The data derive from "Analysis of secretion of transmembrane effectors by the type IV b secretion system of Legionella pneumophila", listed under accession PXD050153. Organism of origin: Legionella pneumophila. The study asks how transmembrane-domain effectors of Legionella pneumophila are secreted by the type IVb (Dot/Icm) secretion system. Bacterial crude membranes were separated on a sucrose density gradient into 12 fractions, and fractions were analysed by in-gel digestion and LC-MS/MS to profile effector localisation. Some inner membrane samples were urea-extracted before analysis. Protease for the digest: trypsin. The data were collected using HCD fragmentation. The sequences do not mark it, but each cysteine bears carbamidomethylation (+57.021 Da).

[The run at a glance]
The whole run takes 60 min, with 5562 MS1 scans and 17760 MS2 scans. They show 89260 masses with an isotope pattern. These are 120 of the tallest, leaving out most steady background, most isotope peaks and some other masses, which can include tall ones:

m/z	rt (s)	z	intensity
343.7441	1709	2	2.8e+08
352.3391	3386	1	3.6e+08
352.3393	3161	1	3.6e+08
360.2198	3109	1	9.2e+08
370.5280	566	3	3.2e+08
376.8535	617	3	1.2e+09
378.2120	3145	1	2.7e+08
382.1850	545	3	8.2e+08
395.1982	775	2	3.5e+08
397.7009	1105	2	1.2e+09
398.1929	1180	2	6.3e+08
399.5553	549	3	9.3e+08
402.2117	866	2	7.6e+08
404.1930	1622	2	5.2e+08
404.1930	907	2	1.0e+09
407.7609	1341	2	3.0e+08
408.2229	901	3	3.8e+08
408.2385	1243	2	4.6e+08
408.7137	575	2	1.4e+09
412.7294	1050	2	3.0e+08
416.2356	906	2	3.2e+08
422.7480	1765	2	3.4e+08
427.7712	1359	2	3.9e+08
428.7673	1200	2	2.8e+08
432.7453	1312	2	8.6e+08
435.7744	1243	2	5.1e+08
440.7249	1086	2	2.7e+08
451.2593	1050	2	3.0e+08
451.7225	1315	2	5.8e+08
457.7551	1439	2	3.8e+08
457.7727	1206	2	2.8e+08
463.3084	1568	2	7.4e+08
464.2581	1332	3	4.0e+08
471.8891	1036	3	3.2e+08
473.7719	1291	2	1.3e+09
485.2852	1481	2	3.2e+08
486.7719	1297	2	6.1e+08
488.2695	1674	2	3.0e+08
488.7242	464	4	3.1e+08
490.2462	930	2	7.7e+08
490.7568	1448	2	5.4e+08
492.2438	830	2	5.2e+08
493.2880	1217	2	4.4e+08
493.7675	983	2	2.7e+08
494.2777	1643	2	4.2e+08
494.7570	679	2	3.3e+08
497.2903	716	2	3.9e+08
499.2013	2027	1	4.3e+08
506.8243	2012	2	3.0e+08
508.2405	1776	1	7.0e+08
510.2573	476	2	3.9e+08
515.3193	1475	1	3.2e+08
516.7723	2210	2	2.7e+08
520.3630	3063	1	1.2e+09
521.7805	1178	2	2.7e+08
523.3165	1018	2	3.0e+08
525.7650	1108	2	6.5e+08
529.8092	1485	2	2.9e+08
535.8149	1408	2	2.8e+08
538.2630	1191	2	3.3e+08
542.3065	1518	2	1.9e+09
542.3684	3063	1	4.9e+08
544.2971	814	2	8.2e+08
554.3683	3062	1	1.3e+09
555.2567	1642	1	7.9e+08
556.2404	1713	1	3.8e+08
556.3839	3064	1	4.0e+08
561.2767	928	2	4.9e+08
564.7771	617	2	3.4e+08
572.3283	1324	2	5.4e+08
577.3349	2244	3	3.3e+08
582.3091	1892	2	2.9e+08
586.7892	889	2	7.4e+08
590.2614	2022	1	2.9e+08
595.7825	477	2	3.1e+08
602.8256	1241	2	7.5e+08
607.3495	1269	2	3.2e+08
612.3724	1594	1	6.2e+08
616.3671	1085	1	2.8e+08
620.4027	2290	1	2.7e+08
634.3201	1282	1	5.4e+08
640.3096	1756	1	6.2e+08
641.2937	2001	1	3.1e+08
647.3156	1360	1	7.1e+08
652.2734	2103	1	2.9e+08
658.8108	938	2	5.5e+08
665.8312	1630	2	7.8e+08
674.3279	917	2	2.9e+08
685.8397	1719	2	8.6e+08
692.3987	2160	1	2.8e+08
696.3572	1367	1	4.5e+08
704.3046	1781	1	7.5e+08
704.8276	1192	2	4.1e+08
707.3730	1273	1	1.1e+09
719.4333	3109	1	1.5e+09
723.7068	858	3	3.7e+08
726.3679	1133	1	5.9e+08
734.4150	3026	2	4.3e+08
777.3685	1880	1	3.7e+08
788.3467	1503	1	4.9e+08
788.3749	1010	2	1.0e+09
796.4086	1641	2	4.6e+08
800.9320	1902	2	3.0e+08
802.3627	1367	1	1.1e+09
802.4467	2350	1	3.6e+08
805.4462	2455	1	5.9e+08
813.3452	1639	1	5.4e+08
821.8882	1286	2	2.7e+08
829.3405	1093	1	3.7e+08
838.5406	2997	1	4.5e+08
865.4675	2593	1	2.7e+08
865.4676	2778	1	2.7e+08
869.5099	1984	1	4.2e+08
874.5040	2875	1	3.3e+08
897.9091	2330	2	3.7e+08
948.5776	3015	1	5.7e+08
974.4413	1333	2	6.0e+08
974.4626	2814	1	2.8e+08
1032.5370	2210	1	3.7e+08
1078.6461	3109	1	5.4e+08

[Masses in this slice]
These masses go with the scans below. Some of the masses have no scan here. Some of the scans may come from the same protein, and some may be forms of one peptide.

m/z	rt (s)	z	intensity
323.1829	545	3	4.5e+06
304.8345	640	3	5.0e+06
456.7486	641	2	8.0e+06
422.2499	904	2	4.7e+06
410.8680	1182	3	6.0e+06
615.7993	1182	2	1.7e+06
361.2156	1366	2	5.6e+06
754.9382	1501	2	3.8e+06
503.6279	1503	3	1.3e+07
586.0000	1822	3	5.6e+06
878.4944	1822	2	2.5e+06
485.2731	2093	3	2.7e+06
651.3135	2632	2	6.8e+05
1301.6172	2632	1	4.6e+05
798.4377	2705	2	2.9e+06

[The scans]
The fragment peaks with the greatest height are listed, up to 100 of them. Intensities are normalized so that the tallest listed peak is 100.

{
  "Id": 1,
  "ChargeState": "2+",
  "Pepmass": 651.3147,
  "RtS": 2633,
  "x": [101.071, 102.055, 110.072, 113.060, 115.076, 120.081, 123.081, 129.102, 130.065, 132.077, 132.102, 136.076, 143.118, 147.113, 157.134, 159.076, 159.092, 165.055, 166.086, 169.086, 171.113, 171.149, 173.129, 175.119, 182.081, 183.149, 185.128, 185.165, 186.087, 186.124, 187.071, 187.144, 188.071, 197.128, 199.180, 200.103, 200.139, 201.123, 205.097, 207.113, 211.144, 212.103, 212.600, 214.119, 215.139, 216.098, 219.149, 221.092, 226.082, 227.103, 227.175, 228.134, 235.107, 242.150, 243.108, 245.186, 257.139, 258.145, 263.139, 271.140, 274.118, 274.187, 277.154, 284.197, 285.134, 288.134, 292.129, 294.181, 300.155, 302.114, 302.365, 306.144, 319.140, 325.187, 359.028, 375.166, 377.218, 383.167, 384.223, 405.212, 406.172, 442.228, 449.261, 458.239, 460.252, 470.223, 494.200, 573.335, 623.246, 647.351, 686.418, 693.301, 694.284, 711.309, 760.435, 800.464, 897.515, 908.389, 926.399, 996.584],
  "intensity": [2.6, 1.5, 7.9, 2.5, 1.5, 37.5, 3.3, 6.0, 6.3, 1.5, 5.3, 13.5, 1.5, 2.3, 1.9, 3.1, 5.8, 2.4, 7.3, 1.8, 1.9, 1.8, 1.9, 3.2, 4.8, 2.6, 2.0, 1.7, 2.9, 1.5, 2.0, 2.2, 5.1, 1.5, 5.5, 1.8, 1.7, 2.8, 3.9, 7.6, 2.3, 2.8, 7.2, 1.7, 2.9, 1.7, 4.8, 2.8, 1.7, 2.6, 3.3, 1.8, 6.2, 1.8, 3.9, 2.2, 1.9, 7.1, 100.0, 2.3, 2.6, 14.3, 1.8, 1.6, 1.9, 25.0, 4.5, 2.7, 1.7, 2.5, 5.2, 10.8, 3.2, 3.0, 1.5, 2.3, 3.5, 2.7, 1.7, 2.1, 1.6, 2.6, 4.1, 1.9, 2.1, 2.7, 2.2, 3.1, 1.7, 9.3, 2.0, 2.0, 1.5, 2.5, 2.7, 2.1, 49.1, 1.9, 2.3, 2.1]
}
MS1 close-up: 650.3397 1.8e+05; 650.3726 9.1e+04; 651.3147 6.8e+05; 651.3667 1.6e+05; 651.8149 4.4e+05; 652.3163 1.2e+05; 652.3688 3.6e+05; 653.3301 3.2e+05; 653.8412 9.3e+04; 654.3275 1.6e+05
Sequence: SFYQNANTLPF
Confidence in the match: 0.98
Next best: nothing close
From: Alkaline phosphatase family protein (JBJ86_07680, A0AAN5T1J1)
Labelled peaks: 263.139 (y2); 120.081 (immonium F); 136.076 (immonium Y); 207.113 (a2); 166.086 (y1); 235.107 (b2); 101.071 (immonium Q); 711.309 (b6); 926.399 (b8); 693.301 (b6-H2O); 908.389 (b8-H2O); 623.246 (b5-NH3); 406.172 (internal-YQN); 694.284 (b6-NH3)

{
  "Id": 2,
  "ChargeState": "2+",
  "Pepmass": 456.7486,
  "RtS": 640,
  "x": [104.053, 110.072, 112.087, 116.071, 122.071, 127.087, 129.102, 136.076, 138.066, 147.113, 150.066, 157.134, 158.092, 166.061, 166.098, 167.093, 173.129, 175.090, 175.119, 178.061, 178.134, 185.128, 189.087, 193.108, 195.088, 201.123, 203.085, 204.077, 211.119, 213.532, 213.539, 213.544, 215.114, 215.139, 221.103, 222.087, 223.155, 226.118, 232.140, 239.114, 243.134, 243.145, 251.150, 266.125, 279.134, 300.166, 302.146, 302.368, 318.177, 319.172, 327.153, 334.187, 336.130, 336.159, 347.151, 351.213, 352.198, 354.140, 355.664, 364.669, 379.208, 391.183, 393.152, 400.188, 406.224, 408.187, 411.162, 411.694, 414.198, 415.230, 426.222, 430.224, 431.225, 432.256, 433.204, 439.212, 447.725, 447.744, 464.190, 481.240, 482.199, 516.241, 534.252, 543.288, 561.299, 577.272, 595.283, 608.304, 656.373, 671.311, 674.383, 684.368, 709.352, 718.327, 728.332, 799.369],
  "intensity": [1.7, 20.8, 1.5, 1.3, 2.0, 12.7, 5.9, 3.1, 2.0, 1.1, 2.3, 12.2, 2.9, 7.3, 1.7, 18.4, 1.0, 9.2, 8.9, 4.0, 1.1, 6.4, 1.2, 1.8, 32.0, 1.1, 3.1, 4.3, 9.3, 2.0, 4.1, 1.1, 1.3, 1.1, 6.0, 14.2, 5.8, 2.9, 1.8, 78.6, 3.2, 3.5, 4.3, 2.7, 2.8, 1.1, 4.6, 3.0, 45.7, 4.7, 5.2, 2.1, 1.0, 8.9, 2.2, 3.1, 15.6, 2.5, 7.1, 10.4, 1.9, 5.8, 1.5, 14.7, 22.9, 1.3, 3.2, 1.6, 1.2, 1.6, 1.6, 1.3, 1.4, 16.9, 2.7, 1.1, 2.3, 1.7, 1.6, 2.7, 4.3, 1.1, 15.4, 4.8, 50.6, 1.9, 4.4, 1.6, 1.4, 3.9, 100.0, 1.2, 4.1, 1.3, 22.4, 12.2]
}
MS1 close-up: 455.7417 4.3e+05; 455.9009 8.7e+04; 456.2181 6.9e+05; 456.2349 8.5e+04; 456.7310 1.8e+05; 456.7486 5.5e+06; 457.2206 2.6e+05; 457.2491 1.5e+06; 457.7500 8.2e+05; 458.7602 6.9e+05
Sequence: THIEISGR
Confidence in the match: 0.99
Next best: nothing close
From: Alkaline phosphatase family protein (JBJ86_07680, A0AAN5T1J1)
Labelled peaks: 674.383 (y6); 239.114 (b2); 561.299 (y5); 406.224 (y7²⁺); 110.072 (immonium H); 432.256 (y4); 352.198 (b3); 211.119 (a2); 175.119 (y1); 221.103 (b2-H2O); 223.155 (internal-HI-CO); 543.288 (y5-H2O); 319.172 (y3); 302.146 (y3-NH3); 251.150 (internal-HI); 243.134 (internal-IE); 158.092 (y1-NH3); 481.240 (b4); 334.187 (b3-H2O); 232.140 (y2); 447.744 (precursor-H2O²⁺); 415.230 (y4-NH3); 112.087 (immonium R-NH3); 656.373 (y6-H2O); 215.114 (y2-NH3); 215.139 (internal-IE-CO); 201.123 (internal-IS); 173.129 (internal-IS-CO)

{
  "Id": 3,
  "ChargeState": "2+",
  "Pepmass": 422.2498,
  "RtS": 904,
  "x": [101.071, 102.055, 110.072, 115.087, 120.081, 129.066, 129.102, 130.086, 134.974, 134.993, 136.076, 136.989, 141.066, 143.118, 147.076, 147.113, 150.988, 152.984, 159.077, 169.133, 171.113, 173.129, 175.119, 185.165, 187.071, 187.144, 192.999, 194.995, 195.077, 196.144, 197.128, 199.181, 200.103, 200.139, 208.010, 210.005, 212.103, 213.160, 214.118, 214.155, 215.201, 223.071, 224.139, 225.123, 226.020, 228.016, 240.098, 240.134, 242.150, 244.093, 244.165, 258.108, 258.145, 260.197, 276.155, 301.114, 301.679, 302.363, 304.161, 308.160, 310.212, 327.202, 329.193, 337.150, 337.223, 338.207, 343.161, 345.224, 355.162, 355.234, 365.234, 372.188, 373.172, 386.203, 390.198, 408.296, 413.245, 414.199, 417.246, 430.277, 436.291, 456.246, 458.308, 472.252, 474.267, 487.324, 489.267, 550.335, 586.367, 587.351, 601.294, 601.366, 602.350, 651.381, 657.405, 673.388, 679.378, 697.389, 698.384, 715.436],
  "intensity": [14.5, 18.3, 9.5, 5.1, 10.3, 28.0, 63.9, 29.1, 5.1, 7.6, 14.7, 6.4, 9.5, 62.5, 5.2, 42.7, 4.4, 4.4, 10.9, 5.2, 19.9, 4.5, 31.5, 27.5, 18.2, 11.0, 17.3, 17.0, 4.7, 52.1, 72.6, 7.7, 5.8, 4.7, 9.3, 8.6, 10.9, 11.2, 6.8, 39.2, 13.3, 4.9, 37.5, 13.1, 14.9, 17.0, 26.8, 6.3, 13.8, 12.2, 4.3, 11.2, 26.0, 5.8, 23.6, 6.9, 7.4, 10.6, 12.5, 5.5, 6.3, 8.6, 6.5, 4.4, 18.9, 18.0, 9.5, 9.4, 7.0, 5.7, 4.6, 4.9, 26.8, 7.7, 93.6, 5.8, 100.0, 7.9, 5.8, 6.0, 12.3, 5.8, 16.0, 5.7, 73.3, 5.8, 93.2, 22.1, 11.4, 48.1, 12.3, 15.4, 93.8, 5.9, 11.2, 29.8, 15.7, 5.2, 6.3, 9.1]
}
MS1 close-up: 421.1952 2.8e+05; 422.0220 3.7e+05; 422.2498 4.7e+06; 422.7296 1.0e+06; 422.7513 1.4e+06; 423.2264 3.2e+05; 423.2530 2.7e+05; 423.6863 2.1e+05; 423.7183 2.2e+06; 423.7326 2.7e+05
Sequence: QLLVNEK
Confidence in the match: 0.99
Next best: nothing close
From: Alkaline phosphatase family protein (JBJ86_07680, A0AAN5T1J1)
Labelled peaks: 413.245 (precursor-H2O²⁺); 602.350 (y5); 390.198 (y3); 489.267 (y4); 129.102 (y1-H2O); 147.113 (y1); 214.155 (a2); 224.139 (b2-H2O); 130.086 (y1-NH3); 185.165 (internal-LV-CO); 373.172 (y3-NH3); 258.145 (y2-H2O); 276.155 (y2); 550.335 (b5-H2O); 337.223 (b3-H2O); 102.055 (immonium E); 338.207 (b3-NH3); 679.378 (b6-H2O); 101.071 (a1); 242.150 (b2); 225.123 (b2-NH3); 436.291 (b4-H2O); 244.093 (internal-NE); 213.160 (internal-LV); 343.161 (internal-VNE); 715.436 (y6); 327.202 (internal-LVN); 301.679 (y5²⁺); 214.118 (internal-VN); 456.246 (internal-LVNE); 355.234 (b3); 697.389 (b6); 372.188 (y3-H2O)

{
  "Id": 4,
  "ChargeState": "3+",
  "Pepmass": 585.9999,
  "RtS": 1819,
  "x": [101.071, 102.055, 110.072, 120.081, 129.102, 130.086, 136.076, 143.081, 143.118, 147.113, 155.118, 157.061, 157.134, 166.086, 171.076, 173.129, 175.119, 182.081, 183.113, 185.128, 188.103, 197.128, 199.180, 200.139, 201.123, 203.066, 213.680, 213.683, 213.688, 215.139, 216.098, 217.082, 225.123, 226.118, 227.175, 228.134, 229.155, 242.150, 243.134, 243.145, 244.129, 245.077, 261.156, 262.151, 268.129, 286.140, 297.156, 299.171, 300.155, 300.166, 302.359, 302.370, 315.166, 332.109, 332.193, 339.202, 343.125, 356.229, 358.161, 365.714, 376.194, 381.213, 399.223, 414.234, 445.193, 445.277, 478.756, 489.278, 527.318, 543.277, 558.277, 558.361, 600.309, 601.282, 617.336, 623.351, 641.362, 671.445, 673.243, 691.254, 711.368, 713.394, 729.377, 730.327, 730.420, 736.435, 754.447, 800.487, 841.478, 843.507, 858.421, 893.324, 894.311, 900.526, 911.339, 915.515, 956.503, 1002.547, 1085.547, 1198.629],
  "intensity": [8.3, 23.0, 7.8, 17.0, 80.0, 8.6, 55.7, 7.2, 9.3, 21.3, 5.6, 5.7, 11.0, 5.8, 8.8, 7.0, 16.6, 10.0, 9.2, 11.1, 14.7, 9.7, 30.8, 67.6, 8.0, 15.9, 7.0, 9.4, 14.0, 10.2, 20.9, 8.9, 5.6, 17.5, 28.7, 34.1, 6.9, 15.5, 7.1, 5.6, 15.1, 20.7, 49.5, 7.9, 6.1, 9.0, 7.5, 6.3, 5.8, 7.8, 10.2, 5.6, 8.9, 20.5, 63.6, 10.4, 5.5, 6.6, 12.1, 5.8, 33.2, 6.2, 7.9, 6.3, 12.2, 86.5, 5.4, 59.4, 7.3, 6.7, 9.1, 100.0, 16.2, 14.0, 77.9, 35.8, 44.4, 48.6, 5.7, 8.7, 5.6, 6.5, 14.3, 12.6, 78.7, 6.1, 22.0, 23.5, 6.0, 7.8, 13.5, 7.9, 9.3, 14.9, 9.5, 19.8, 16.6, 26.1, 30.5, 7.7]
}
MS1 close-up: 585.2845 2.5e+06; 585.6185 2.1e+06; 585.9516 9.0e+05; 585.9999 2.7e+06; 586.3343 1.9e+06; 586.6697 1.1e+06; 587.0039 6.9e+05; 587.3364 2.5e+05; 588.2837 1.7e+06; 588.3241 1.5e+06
Sequence: NLKPSTLSDEIILANK
Confidence in the match: 0.99
Next best: nothing close
From: Alkaline phosphatase family protein (JBJ86_07680, A0AAN5T1J1)
Labelled peaks: 558.361 (y5); 445.277 (y4); 129.102 (y1-H2O); 200.139 (a2); 332.193 (y3); 261.156 (y2); 671.445 (y6); 641.362 (b6); 623.351 (b6-H2O); 228.134 (b2); 199.180 (internal-II-CO); 1085.547 (b10); 227.175 (internal-II); 1002.547 (y9); 800.487 (y7); 102.055 (immonium E); 754.447 (b7); 147.113 (y1); 245.077 (internal-DE); 332.109 (internal-SDE); 915.515 (y8); 956.503 (b9); 203.066 (internal-SD); 244.129 (y2-NH3); 601.282 (internal-PSTLSD); 445.193 (internal-LSDE); 358.161 (internal-DEI); 185.128 (internal-LA); 157.134 (internal-LA-CO); 339.202 (b3-NH3); 215.139 (internal-TL); 197.128 (internal-TL-H2O); 183.113 (internal-LS-H2O); 286.140 (internal-PST); 315.166 (y3-NH3); 217.082 (internal-DE-CO); 130.086 (y1-NH3); 201.123 (internal-LS); 262.151 (b5-NH3²⁺); 399.223 (internal-PSTL); 1198.629 (b11); 243.134 (internal-EI); 173.129 (internal-LS-CO); 543.277 (b10²⁺); 356.229 (b3); 414.234 (internal-KPST); 299.171 (internal-LAN); 268.129 (internal-PST-H2O); 736.435 (b7-H2O); 841.478 (b8); 225.123 (internal-EI-H2O); 243.145 (y2-H2O); 478.756 (b9²⁺)

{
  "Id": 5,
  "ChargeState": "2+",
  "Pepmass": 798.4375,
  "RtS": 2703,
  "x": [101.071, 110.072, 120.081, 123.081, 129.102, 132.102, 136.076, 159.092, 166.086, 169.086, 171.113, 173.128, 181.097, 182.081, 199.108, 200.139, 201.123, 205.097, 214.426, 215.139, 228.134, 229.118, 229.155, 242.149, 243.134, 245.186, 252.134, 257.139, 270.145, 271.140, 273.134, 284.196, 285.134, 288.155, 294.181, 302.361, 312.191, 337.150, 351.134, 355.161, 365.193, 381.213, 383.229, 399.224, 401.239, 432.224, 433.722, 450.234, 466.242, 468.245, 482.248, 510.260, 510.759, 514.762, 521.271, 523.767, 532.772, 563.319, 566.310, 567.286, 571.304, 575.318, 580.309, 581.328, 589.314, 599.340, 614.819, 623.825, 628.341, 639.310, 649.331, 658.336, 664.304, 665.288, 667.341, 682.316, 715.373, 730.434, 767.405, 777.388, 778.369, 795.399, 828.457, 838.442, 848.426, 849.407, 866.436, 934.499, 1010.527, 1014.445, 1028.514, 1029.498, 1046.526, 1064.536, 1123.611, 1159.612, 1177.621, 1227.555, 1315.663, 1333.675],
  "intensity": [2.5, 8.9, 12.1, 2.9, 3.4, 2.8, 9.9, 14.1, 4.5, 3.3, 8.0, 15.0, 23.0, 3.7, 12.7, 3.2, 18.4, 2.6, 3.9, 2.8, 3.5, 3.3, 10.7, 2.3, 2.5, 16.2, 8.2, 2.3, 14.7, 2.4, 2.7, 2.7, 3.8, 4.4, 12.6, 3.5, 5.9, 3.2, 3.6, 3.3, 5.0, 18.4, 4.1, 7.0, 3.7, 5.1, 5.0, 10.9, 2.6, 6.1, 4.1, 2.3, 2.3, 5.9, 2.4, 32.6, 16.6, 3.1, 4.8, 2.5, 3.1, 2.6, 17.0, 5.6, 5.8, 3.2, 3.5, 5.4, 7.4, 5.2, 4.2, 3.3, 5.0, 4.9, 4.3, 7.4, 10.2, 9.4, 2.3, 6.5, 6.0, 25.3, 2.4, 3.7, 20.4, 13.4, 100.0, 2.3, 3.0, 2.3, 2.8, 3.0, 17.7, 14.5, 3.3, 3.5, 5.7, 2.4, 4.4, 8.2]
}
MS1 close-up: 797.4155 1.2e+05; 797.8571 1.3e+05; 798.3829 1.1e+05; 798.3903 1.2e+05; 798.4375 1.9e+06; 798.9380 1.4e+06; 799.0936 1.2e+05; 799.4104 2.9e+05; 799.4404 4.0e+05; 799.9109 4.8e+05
Sequence: QVHTTDIAPTLSSLL
Confidence in the match: 0.99
Next best: nothing close
From: Alkaline phosphatase family protein (JBJ86_07680, A0AAN5T1J1)
Labelled peaks: 866.436 (b8); 523.767 (b10-H2O²⁺); 795.399 (b7); 181.097 (internal-PT-H2O); 848.426 (b8-H2O); 201.123 (internal-LS); 1046.526 (b10-H2O); 580.309 (b11-H2O²⁺); 532.772 (b10²⁺); 245.186 (y2); 173.128 (internal-LS-CO); 270.145 (internal-APT); 1064.536 (b10); 849.407 (b8-NH3); 199.108 (internal-PT); 294.181 (internal-PTL-H2O); 730.434 (y7); 110.072 (immonium H); 1333.675 (b13-H2O); 252.134 (internal-APT-H2O); 171.113 (internal-PT-CO); 682.316 (b6); 399.224 (internal-PTLS); 777.388 (b7-H2O); 778.369 (b7-NH3); 312.191 (internal-PTL); 589.314 (b11²⁺); 1177.621 (b11); 623.825 (b12-H2O²⁺); 664.304 (b6-H2O); 433.722 (b8²⁺); 365.193 (b3); 665.288 (b6-NH3); 288.155 (internal-LSS); 667.341 (b13-H2O²⁺); 482.248 (b9²⁺); 383.229 (internal-IAPT); 401.239 (y4-H2O); 838.442 (a8); 228.134 (b2); 1159.612 (b11-H2O); 229.118 (internal-DI); 599.340 (internal-PTLSSL); 200.139 (a2); 132.102 (y1); 215.139 (internal-TL); 466.242 (b4); 101.071 (a1); 567.286 (b5); 767.405 (a7)

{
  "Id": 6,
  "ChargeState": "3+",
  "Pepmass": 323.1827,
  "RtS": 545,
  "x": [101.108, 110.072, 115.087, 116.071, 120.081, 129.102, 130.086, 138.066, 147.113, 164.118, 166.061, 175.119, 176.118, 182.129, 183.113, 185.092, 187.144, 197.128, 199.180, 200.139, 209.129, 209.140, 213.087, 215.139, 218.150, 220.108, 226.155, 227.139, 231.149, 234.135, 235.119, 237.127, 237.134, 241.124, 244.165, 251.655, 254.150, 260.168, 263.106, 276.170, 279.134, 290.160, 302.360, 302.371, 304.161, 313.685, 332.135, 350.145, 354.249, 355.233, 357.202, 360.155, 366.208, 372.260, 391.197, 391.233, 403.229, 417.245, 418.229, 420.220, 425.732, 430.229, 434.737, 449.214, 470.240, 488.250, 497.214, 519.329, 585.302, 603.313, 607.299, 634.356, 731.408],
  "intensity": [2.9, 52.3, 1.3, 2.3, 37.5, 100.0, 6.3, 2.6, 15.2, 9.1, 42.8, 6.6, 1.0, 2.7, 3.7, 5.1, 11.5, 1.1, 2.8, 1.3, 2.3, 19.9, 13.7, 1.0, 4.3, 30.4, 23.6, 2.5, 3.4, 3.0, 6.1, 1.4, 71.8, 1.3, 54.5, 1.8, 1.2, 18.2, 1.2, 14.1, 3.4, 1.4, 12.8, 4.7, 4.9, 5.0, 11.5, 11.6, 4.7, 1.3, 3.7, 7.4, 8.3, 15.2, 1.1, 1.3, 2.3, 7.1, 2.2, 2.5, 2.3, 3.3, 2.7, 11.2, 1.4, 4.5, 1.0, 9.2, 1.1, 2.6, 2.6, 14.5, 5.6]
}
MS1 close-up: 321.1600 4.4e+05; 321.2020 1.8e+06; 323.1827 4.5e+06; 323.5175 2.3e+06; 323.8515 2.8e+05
Sequence: VHPDFKPK
Confidence in the match: 0.99
Next best: nothing close
From: Alkaline phosphatase family protein (JBJ86_07680, A0AAN5T1J1)
Labelled peaks: 129.102 (y1-H2O); 237.134 (b2); 244.165 (y2); 110.072 (immonium H); 120.081 (immonium F); 226.155 (y2-H2O); 209.140 (a2); 260.168 (y4²⁺); 147.113 (y1); 372.260 (y3); 634.356 (y5); 276.170 (internal-FK); 213.087 (internal-PD); 350.145 (internal-HPD); 449.214 (b4); 519.329 (y4); 366.208 (y6²⁺); 360.155 (internal-PDF); 130.086 (y1-NH3); 235.119 (internal-HP); 731.408 (y6); 185.092 (internal-PD-CO); 354.249 (y3-H2O); 488.250 (internal-PDFK); 357.202 (y6-H2O²⁺); 101.108 (immonium K); 434.737 (y7²⁺); 227.139 (y2-NH3); 425.732 (y7-H2O²⁺); 251.655 (y4-NH3²⁺); 290.160 (y7³⁺); 355.233 (y3-NH3); 391.197 (internal-DFK); 585.302 (internal-PDFKP); 497.214 (internal-HPDF)

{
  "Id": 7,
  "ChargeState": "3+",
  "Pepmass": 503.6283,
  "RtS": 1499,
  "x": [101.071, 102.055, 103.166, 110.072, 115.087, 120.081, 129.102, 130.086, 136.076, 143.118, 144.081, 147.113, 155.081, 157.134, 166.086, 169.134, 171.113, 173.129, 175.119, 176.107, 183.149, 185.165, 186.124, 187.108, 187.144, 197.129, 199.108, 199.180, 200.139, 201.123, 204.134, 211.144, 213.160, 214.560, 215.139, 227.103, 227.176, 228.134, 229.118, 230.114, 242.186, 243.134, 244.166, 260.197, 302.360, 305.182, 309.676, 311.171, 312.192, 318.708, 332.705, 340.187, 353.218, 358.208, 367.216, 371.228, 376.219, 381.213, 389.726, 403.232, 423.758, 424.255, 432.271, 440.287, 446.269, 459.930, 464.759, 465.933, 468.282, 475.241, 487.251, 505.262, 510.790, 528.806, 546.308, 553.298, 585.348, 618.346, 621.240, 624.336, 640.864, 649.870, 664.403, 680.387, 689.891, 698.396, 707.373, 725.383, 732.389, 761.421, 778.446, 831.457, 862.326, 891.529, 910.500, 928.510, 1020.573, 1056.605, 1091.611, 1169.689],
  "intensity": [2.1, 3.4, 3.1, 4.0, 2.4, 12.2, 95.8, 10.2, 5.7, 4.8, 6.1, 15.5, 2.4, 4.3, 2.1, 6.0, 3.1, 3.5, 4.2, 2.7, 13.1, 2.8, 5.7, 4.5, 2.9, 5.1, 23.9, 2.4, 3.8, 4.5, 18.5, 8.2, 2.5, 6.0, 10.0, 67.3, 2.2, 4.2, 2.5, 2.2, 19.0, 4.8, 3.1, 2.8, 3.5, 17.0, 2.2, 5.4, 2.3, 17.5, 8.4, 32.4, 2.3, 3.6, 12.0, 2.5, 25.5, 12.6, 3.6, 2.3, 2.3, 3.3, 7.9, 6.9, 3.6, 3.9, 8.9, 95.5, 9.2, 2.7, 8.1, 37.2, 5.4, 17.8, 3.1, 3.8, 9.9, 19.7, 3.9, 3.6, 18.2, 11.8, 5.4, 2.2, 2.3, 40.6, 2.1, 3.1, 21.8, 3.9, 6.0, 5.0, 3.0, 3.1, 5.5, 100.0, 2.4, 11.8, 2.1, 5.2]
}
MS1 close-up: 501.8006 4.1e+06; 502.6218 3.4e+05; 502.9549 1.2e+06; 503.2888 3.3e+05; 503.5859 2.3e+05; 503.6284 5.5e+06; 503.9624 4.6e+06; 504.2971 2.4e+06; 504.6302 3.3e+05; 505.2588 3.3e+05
Sequence: IPEIKPVNIEATGK
Confidence in the match: 0.99
Next best: nothing close
From: Alkaline phosphatase family protein (JBJ86_07680, A0AAN5T1J1)
Labelled peaks: 928.510 (y9); 129.102 (y1-H2O); 465.933 (y13³⁺); 227.103 (internal-PE); 698.396 (y13²⁺); 505.262 (y5); 340.187 (b3); 376.219 (y4); 199.108 (internal-PE-CO); 732.389 (y7); 618.346 (y6); 242.186 (internal-IK); 204.134 (y2); 640.864 (y12-H2O²⁺); 528.806 (y10²⁺); 305.182 (y3); 147.113 (y1); 183.149 (a2); 1056.605 (y10); 649.870 (y12²⁺); 130.086 (y1-NH3); 215.139 (internal-EI-CO); 585.348 (y11²⁺); 468.282 (internal-PEIK); 464.759 (y9²⁺); 211.144 (b2); 487.251 (y5-H2O); 169.134 (internal-PV-CO); 186.124 (y2-H2O); 910.500 (y9-H2O); 664.403 (internal-PEIKPV); 311.171 (internal-PVN); 1169.689 (y11); 197.129 (internal-PV); 831.457 (y8); 243.134 (internal-EI); 187.108 (y2-NH3); 228.134 (internal-NI); 200.139 (internal-NI-CO); 553.298 (internal-PVNIE); 446.269 (b8²⁺); 358.208 (y4-H2O); 624.336 (internal-PVNIEA); 102.055 (immonium E); 424.255 (internal-PVNI); 891.529 (b8); 371.228 (internal-EIK); 353.218 (internal-EIK-H2O); 312.192 (a3); 230.114 (internal-ATG); 309.676 (y6²⁺)

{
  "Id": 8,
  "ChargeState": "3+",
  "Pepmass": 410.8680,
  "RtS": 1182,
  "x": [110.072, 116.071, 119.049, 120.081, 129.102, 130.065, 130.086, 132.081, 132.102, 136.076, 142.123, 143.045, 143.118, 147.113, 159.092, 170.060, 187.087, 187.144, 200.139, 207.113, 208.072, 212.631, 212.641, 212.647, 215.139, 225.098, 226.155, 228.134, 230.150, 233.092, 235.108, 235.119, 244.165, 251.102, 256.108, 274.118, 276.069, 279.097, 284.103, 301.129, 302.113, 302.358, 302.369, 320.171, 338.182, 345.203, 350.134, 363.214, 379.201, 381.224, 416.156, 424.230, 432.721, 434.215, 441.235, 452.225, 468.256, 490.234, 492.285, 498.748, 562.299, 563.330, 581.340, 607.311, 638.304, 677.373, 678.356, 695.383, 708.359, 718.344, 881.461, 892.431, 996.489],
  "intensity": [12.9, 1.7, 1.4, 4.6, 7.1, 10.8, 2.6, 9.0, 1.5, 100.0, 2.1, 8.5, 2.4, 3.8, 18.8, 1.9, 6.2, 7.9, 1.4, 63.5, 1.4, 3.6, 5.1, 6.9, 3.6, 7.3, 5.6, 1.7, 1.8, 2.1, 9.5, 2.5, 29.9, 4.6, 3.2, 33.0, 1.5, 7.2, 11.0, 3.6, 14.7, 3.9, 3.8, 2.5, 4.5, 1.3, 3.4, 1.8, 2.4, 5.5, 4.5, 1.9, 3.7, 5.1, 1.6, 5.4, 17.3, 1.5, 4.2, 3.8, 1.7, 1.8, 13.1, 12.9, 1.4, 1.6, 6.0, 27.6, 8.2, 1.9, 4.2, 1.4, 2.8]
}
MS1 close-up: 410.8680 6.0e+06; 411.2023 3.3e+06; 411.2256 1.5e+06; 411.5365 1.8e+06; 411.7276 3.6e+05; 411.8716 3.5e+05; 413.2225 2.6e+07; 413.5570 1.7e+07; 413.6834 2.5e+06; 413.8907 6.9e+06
Sequence: AYDWNLSHPK
Confidence in the match: 0.99
Next best: nothing close
From: Alkaline phosphatase family protein (JBJ86_07680, A0AAN5T1J1)
Labelled peaks: 136.076 (immonium Y); 207.113 (a2); 274.118 (internal-DW-CO); 244.165 (y2); 695.383 (y6); 159.092 (immonium W); 468.256 (y4); 302.113 (internal-DW); 581.340 (y5); 110.072 (immonium H); 235.108 (b2); 225.098 (internal-SH); 279.097 (internal-YD); 129.102 (y1-H2O); 678.356 (y6-NH3); 226.155 (y2-H2O); 381.224 (y3); 452.225 (internal-NLSH); 251.102 (internal-YD-CO); 416.156 (internal-DWN); 338.182 (internal-LSH); 881.461 (y7); 498.748 (y8²⁺); 147.113 (y1); 432.721 (y7-NH3²⁺); 301.129 (internal-WN); 350.134 (b3); 996.489 (y8); 130.086 (y1-NH3); 320.171 (internal-LSH-H2O); 235.119 (internal-HP); 363.214 (y3-H2O); 563.330 (y5-H2O); 228.134 (internal-NL); 677.373 (y6-H2O); 441.235 (y7²⁺); 490.234 (y8-NH3²⁺); 200.139 (internal-NL-CO)

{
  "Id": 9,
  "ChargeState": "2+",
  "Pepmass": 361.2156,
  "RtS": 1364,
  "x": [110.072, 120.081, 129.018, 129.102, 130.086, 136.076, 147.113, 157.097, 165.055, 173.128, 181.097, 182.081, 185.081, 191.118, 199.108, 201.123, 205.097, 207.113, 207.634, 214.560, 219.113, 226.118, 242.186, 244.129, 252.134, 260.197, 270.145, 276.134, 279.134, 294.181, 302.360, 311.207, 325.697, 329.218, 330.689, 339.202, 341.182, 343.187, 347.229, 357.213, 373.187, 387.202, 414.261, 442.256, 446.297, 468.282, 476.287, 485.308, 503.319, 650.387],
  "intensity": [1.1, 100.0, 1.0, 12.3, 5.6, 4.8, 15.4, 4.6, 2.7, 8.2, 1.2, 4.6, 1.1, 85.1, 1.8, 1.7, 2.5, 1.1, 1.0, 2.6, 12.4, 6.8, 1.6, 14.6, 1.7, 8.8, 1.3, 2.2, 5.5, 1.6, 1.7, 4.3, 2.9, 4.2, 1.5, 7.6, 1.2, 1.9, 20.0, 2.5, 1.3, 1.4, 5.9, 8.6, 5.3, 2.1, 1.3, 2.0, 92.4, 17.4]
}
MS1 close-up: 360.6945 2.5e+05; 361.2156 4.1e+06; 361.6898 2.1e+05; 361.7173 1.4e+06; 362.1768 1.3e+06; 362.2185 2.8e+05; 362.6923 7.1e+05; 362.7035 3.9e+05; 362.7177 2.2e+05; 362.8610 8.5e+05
Sequence: AFGVSLK
Confidence in the match: 0.99
Next best: nothing close
From: Alkaline phosphatase family protein (JBJ86_07680, A0AAN5T1J1)
Labelled peaks: 120.081 (immonium F); 503.319 (y5); 191.118 (a2); 347.229 (y3); 650.387 (y6); 147.113 (y1); 244.129 (internal-GVS); 219.113 (b2); 129.102 (y1-H2O); 260.197 (y2); 173.128 (internal-SL-CO); 226.118 (internal-GVS-H2O); 130.086 (y1-NH3); 446.297 (y4); 157.097 (internal-GV); 329.218 (y3-H2O); 325.697 (y6²⁺); 357.213 (internal-GVSL); 205.097 (internal-FG); 276.134 (b3); 485.308 (y5-H2O); 201.123 (internal-SL); 242.186 (y2-H2O)

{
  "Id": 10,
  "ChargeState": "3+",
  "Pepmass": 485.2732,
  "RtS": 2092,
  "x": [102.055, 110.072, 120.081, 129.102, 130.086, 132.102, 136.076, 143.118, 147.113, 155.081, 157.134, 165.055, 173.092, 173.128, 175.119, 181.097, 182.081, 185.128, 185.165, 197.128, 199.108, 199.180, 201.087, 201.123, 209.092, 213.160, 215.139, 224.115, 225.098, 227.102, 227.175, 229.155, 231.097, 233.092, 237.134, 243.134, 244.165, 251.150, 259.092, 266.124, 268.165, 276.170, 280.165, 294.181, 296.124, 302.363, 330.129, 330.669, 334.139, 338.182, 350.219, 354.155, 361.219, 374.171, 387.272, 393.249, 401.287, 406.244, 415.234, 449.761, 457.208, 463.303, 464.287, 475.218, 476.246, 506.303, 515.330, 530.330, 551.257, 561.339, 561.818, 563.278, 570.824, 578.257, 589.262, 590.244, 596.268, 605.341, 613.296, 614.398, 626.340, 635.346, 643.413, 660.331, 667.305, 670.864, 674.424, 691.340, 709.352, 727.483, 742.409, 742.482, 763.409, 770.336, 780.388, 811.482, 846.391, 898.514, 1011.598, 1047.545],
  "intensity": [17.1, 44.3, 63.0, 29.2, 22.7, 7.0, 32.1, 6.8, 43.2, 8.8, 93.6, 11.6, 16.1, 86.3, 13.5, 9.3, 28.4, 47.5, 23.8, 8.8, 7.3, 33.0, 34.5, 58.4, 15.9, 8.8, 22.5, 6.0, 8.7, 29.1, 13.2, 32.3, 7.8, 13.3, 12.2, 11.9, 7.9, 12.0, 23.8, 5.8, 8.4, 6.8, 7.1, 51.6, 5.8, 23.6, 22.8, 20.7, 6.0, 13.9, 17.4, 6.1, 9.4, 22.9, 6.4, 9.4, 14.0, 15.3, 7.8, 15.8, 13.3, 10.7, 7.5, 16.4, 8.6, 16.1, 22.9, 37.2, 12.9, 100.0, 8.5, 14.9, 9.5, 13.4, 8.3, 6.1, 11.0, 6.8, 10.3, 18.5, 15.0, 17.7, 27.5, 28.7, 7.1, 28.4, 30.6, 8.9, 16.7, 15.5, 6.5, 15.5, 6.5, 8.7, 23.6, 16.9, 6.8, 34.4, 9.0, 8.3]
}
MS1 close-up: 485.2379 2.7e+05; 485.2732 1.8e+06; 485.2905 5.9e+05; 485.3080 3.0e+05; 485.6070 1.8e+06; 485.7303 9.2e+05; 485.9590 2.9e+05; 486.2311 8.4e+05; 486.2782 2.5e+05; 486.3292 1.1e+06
Sequence: LAEEISHLPGIFK
Confidence in the match: 0.99
Next best: nothing close
From: Alkaline phosphatase family protein (JBJ86_07680, A0AAN5T1J1)
Labelled peaks: 561.339 (y5); 157.134 (a2); 120.081 (immonium F); 294.181 (y2); 185.128 (b2); 110.072 (immonium H); 147.113 (y1); 898.514 (y8); 674.424 (y6); 129.102 (y1-H2O); 670.864 (y12²⁺); 780.388 (b7); 330.129 (internal-AEE); 130.086 (y1-NH3); 635.346 (y11²⁺); 102.055 (immonium E); 811.482 (y7); 506.303 (y9²⁺); 449.761 (y8²⁺); 406.244 (y7²⁺); 626.340 (y11-H2O²⁺); 338.182 (internal-ISH); 570.824 (y10²⁺); 1011.598 (y9); 561.818 (y10-H2O²⁺); 268.165 (internal-LPG); 1047.545 (b10); 415.234 (internal-PGIF); 464.287 (y4); 276.170 (y2-H2O)

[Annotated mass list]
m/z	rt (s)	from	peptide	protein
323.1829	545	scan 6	VHPDFKPK	Alkaline phosphatase family protein (A0AAN5T1J1)
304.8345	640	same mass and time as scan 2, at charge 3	THIEISGR	Alkaline phosphatase family protein (A0AAN5T1J1)
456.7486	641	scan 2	THIEISGR	Alkaline phosphatase family protein (A0AAN5T1J1)
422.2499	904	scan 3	QLLVNEK	Alkaline phosphatase family protein (A0AAN5T1J1)
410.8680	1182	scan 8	AYDWNLSHPK	Alkaline phosphatase family protein (A0AAN5T1J1)
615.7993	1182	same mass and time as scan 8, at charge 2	AYDWNLSHPK	Alkaline phosphatase family protein (A0AAN5T1J1)
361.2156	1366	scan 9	AFGVSLK	Alkaline phosphatase family protein (A0AAN5T1J1)
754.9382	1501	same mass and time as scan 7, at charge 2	IPEIKPVNIEATGK	Alkaline phosphatase family protein (A0AAN5T1J1)
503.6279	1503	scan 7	IPEIKPVNIEATGK	Alkaline phosphatase family protein (A0AAN5T1J1)
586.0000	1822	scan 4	NLKPSTLSDEIILANK	Alkaline phosphatase family protein (A0AAN5T1J1)
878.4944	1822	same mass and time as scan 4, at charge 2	NLKPSTLSDEIILANK	Alkaline phosphatase family protein (A0AAN5T1J1)
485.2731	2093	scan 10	LAEEISHLPGIFK	Alkaline phosphatase family protein (A0AAN5T1J1)
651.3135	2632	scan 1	SFYQNANTLPF	Alkaline phosphatase family protein (A0AAN5T1J1)
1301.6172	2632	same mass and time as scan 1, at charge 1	SFYQNANTLPF	Alkaline phosphatase family protein (A0AAN5T1J1)
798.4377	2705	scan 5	QVHTTDIAPTLSSLL	Alkaline phosphatase family protein (A0AAN5T1J1)

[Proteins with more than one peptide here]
- Scans 1, 2, 3, 4, 5, 6, 7, 8, 9 and 10: 10 peptides of Alkaline phosphatase family protein (JBJ86_07680, A0AAN5T1J1). These scans cover residues 130-137, 141-156, 159-165, 214-234, 277-283, 364-377, 423-435, 500-507 and 512-526 of its 553 residues.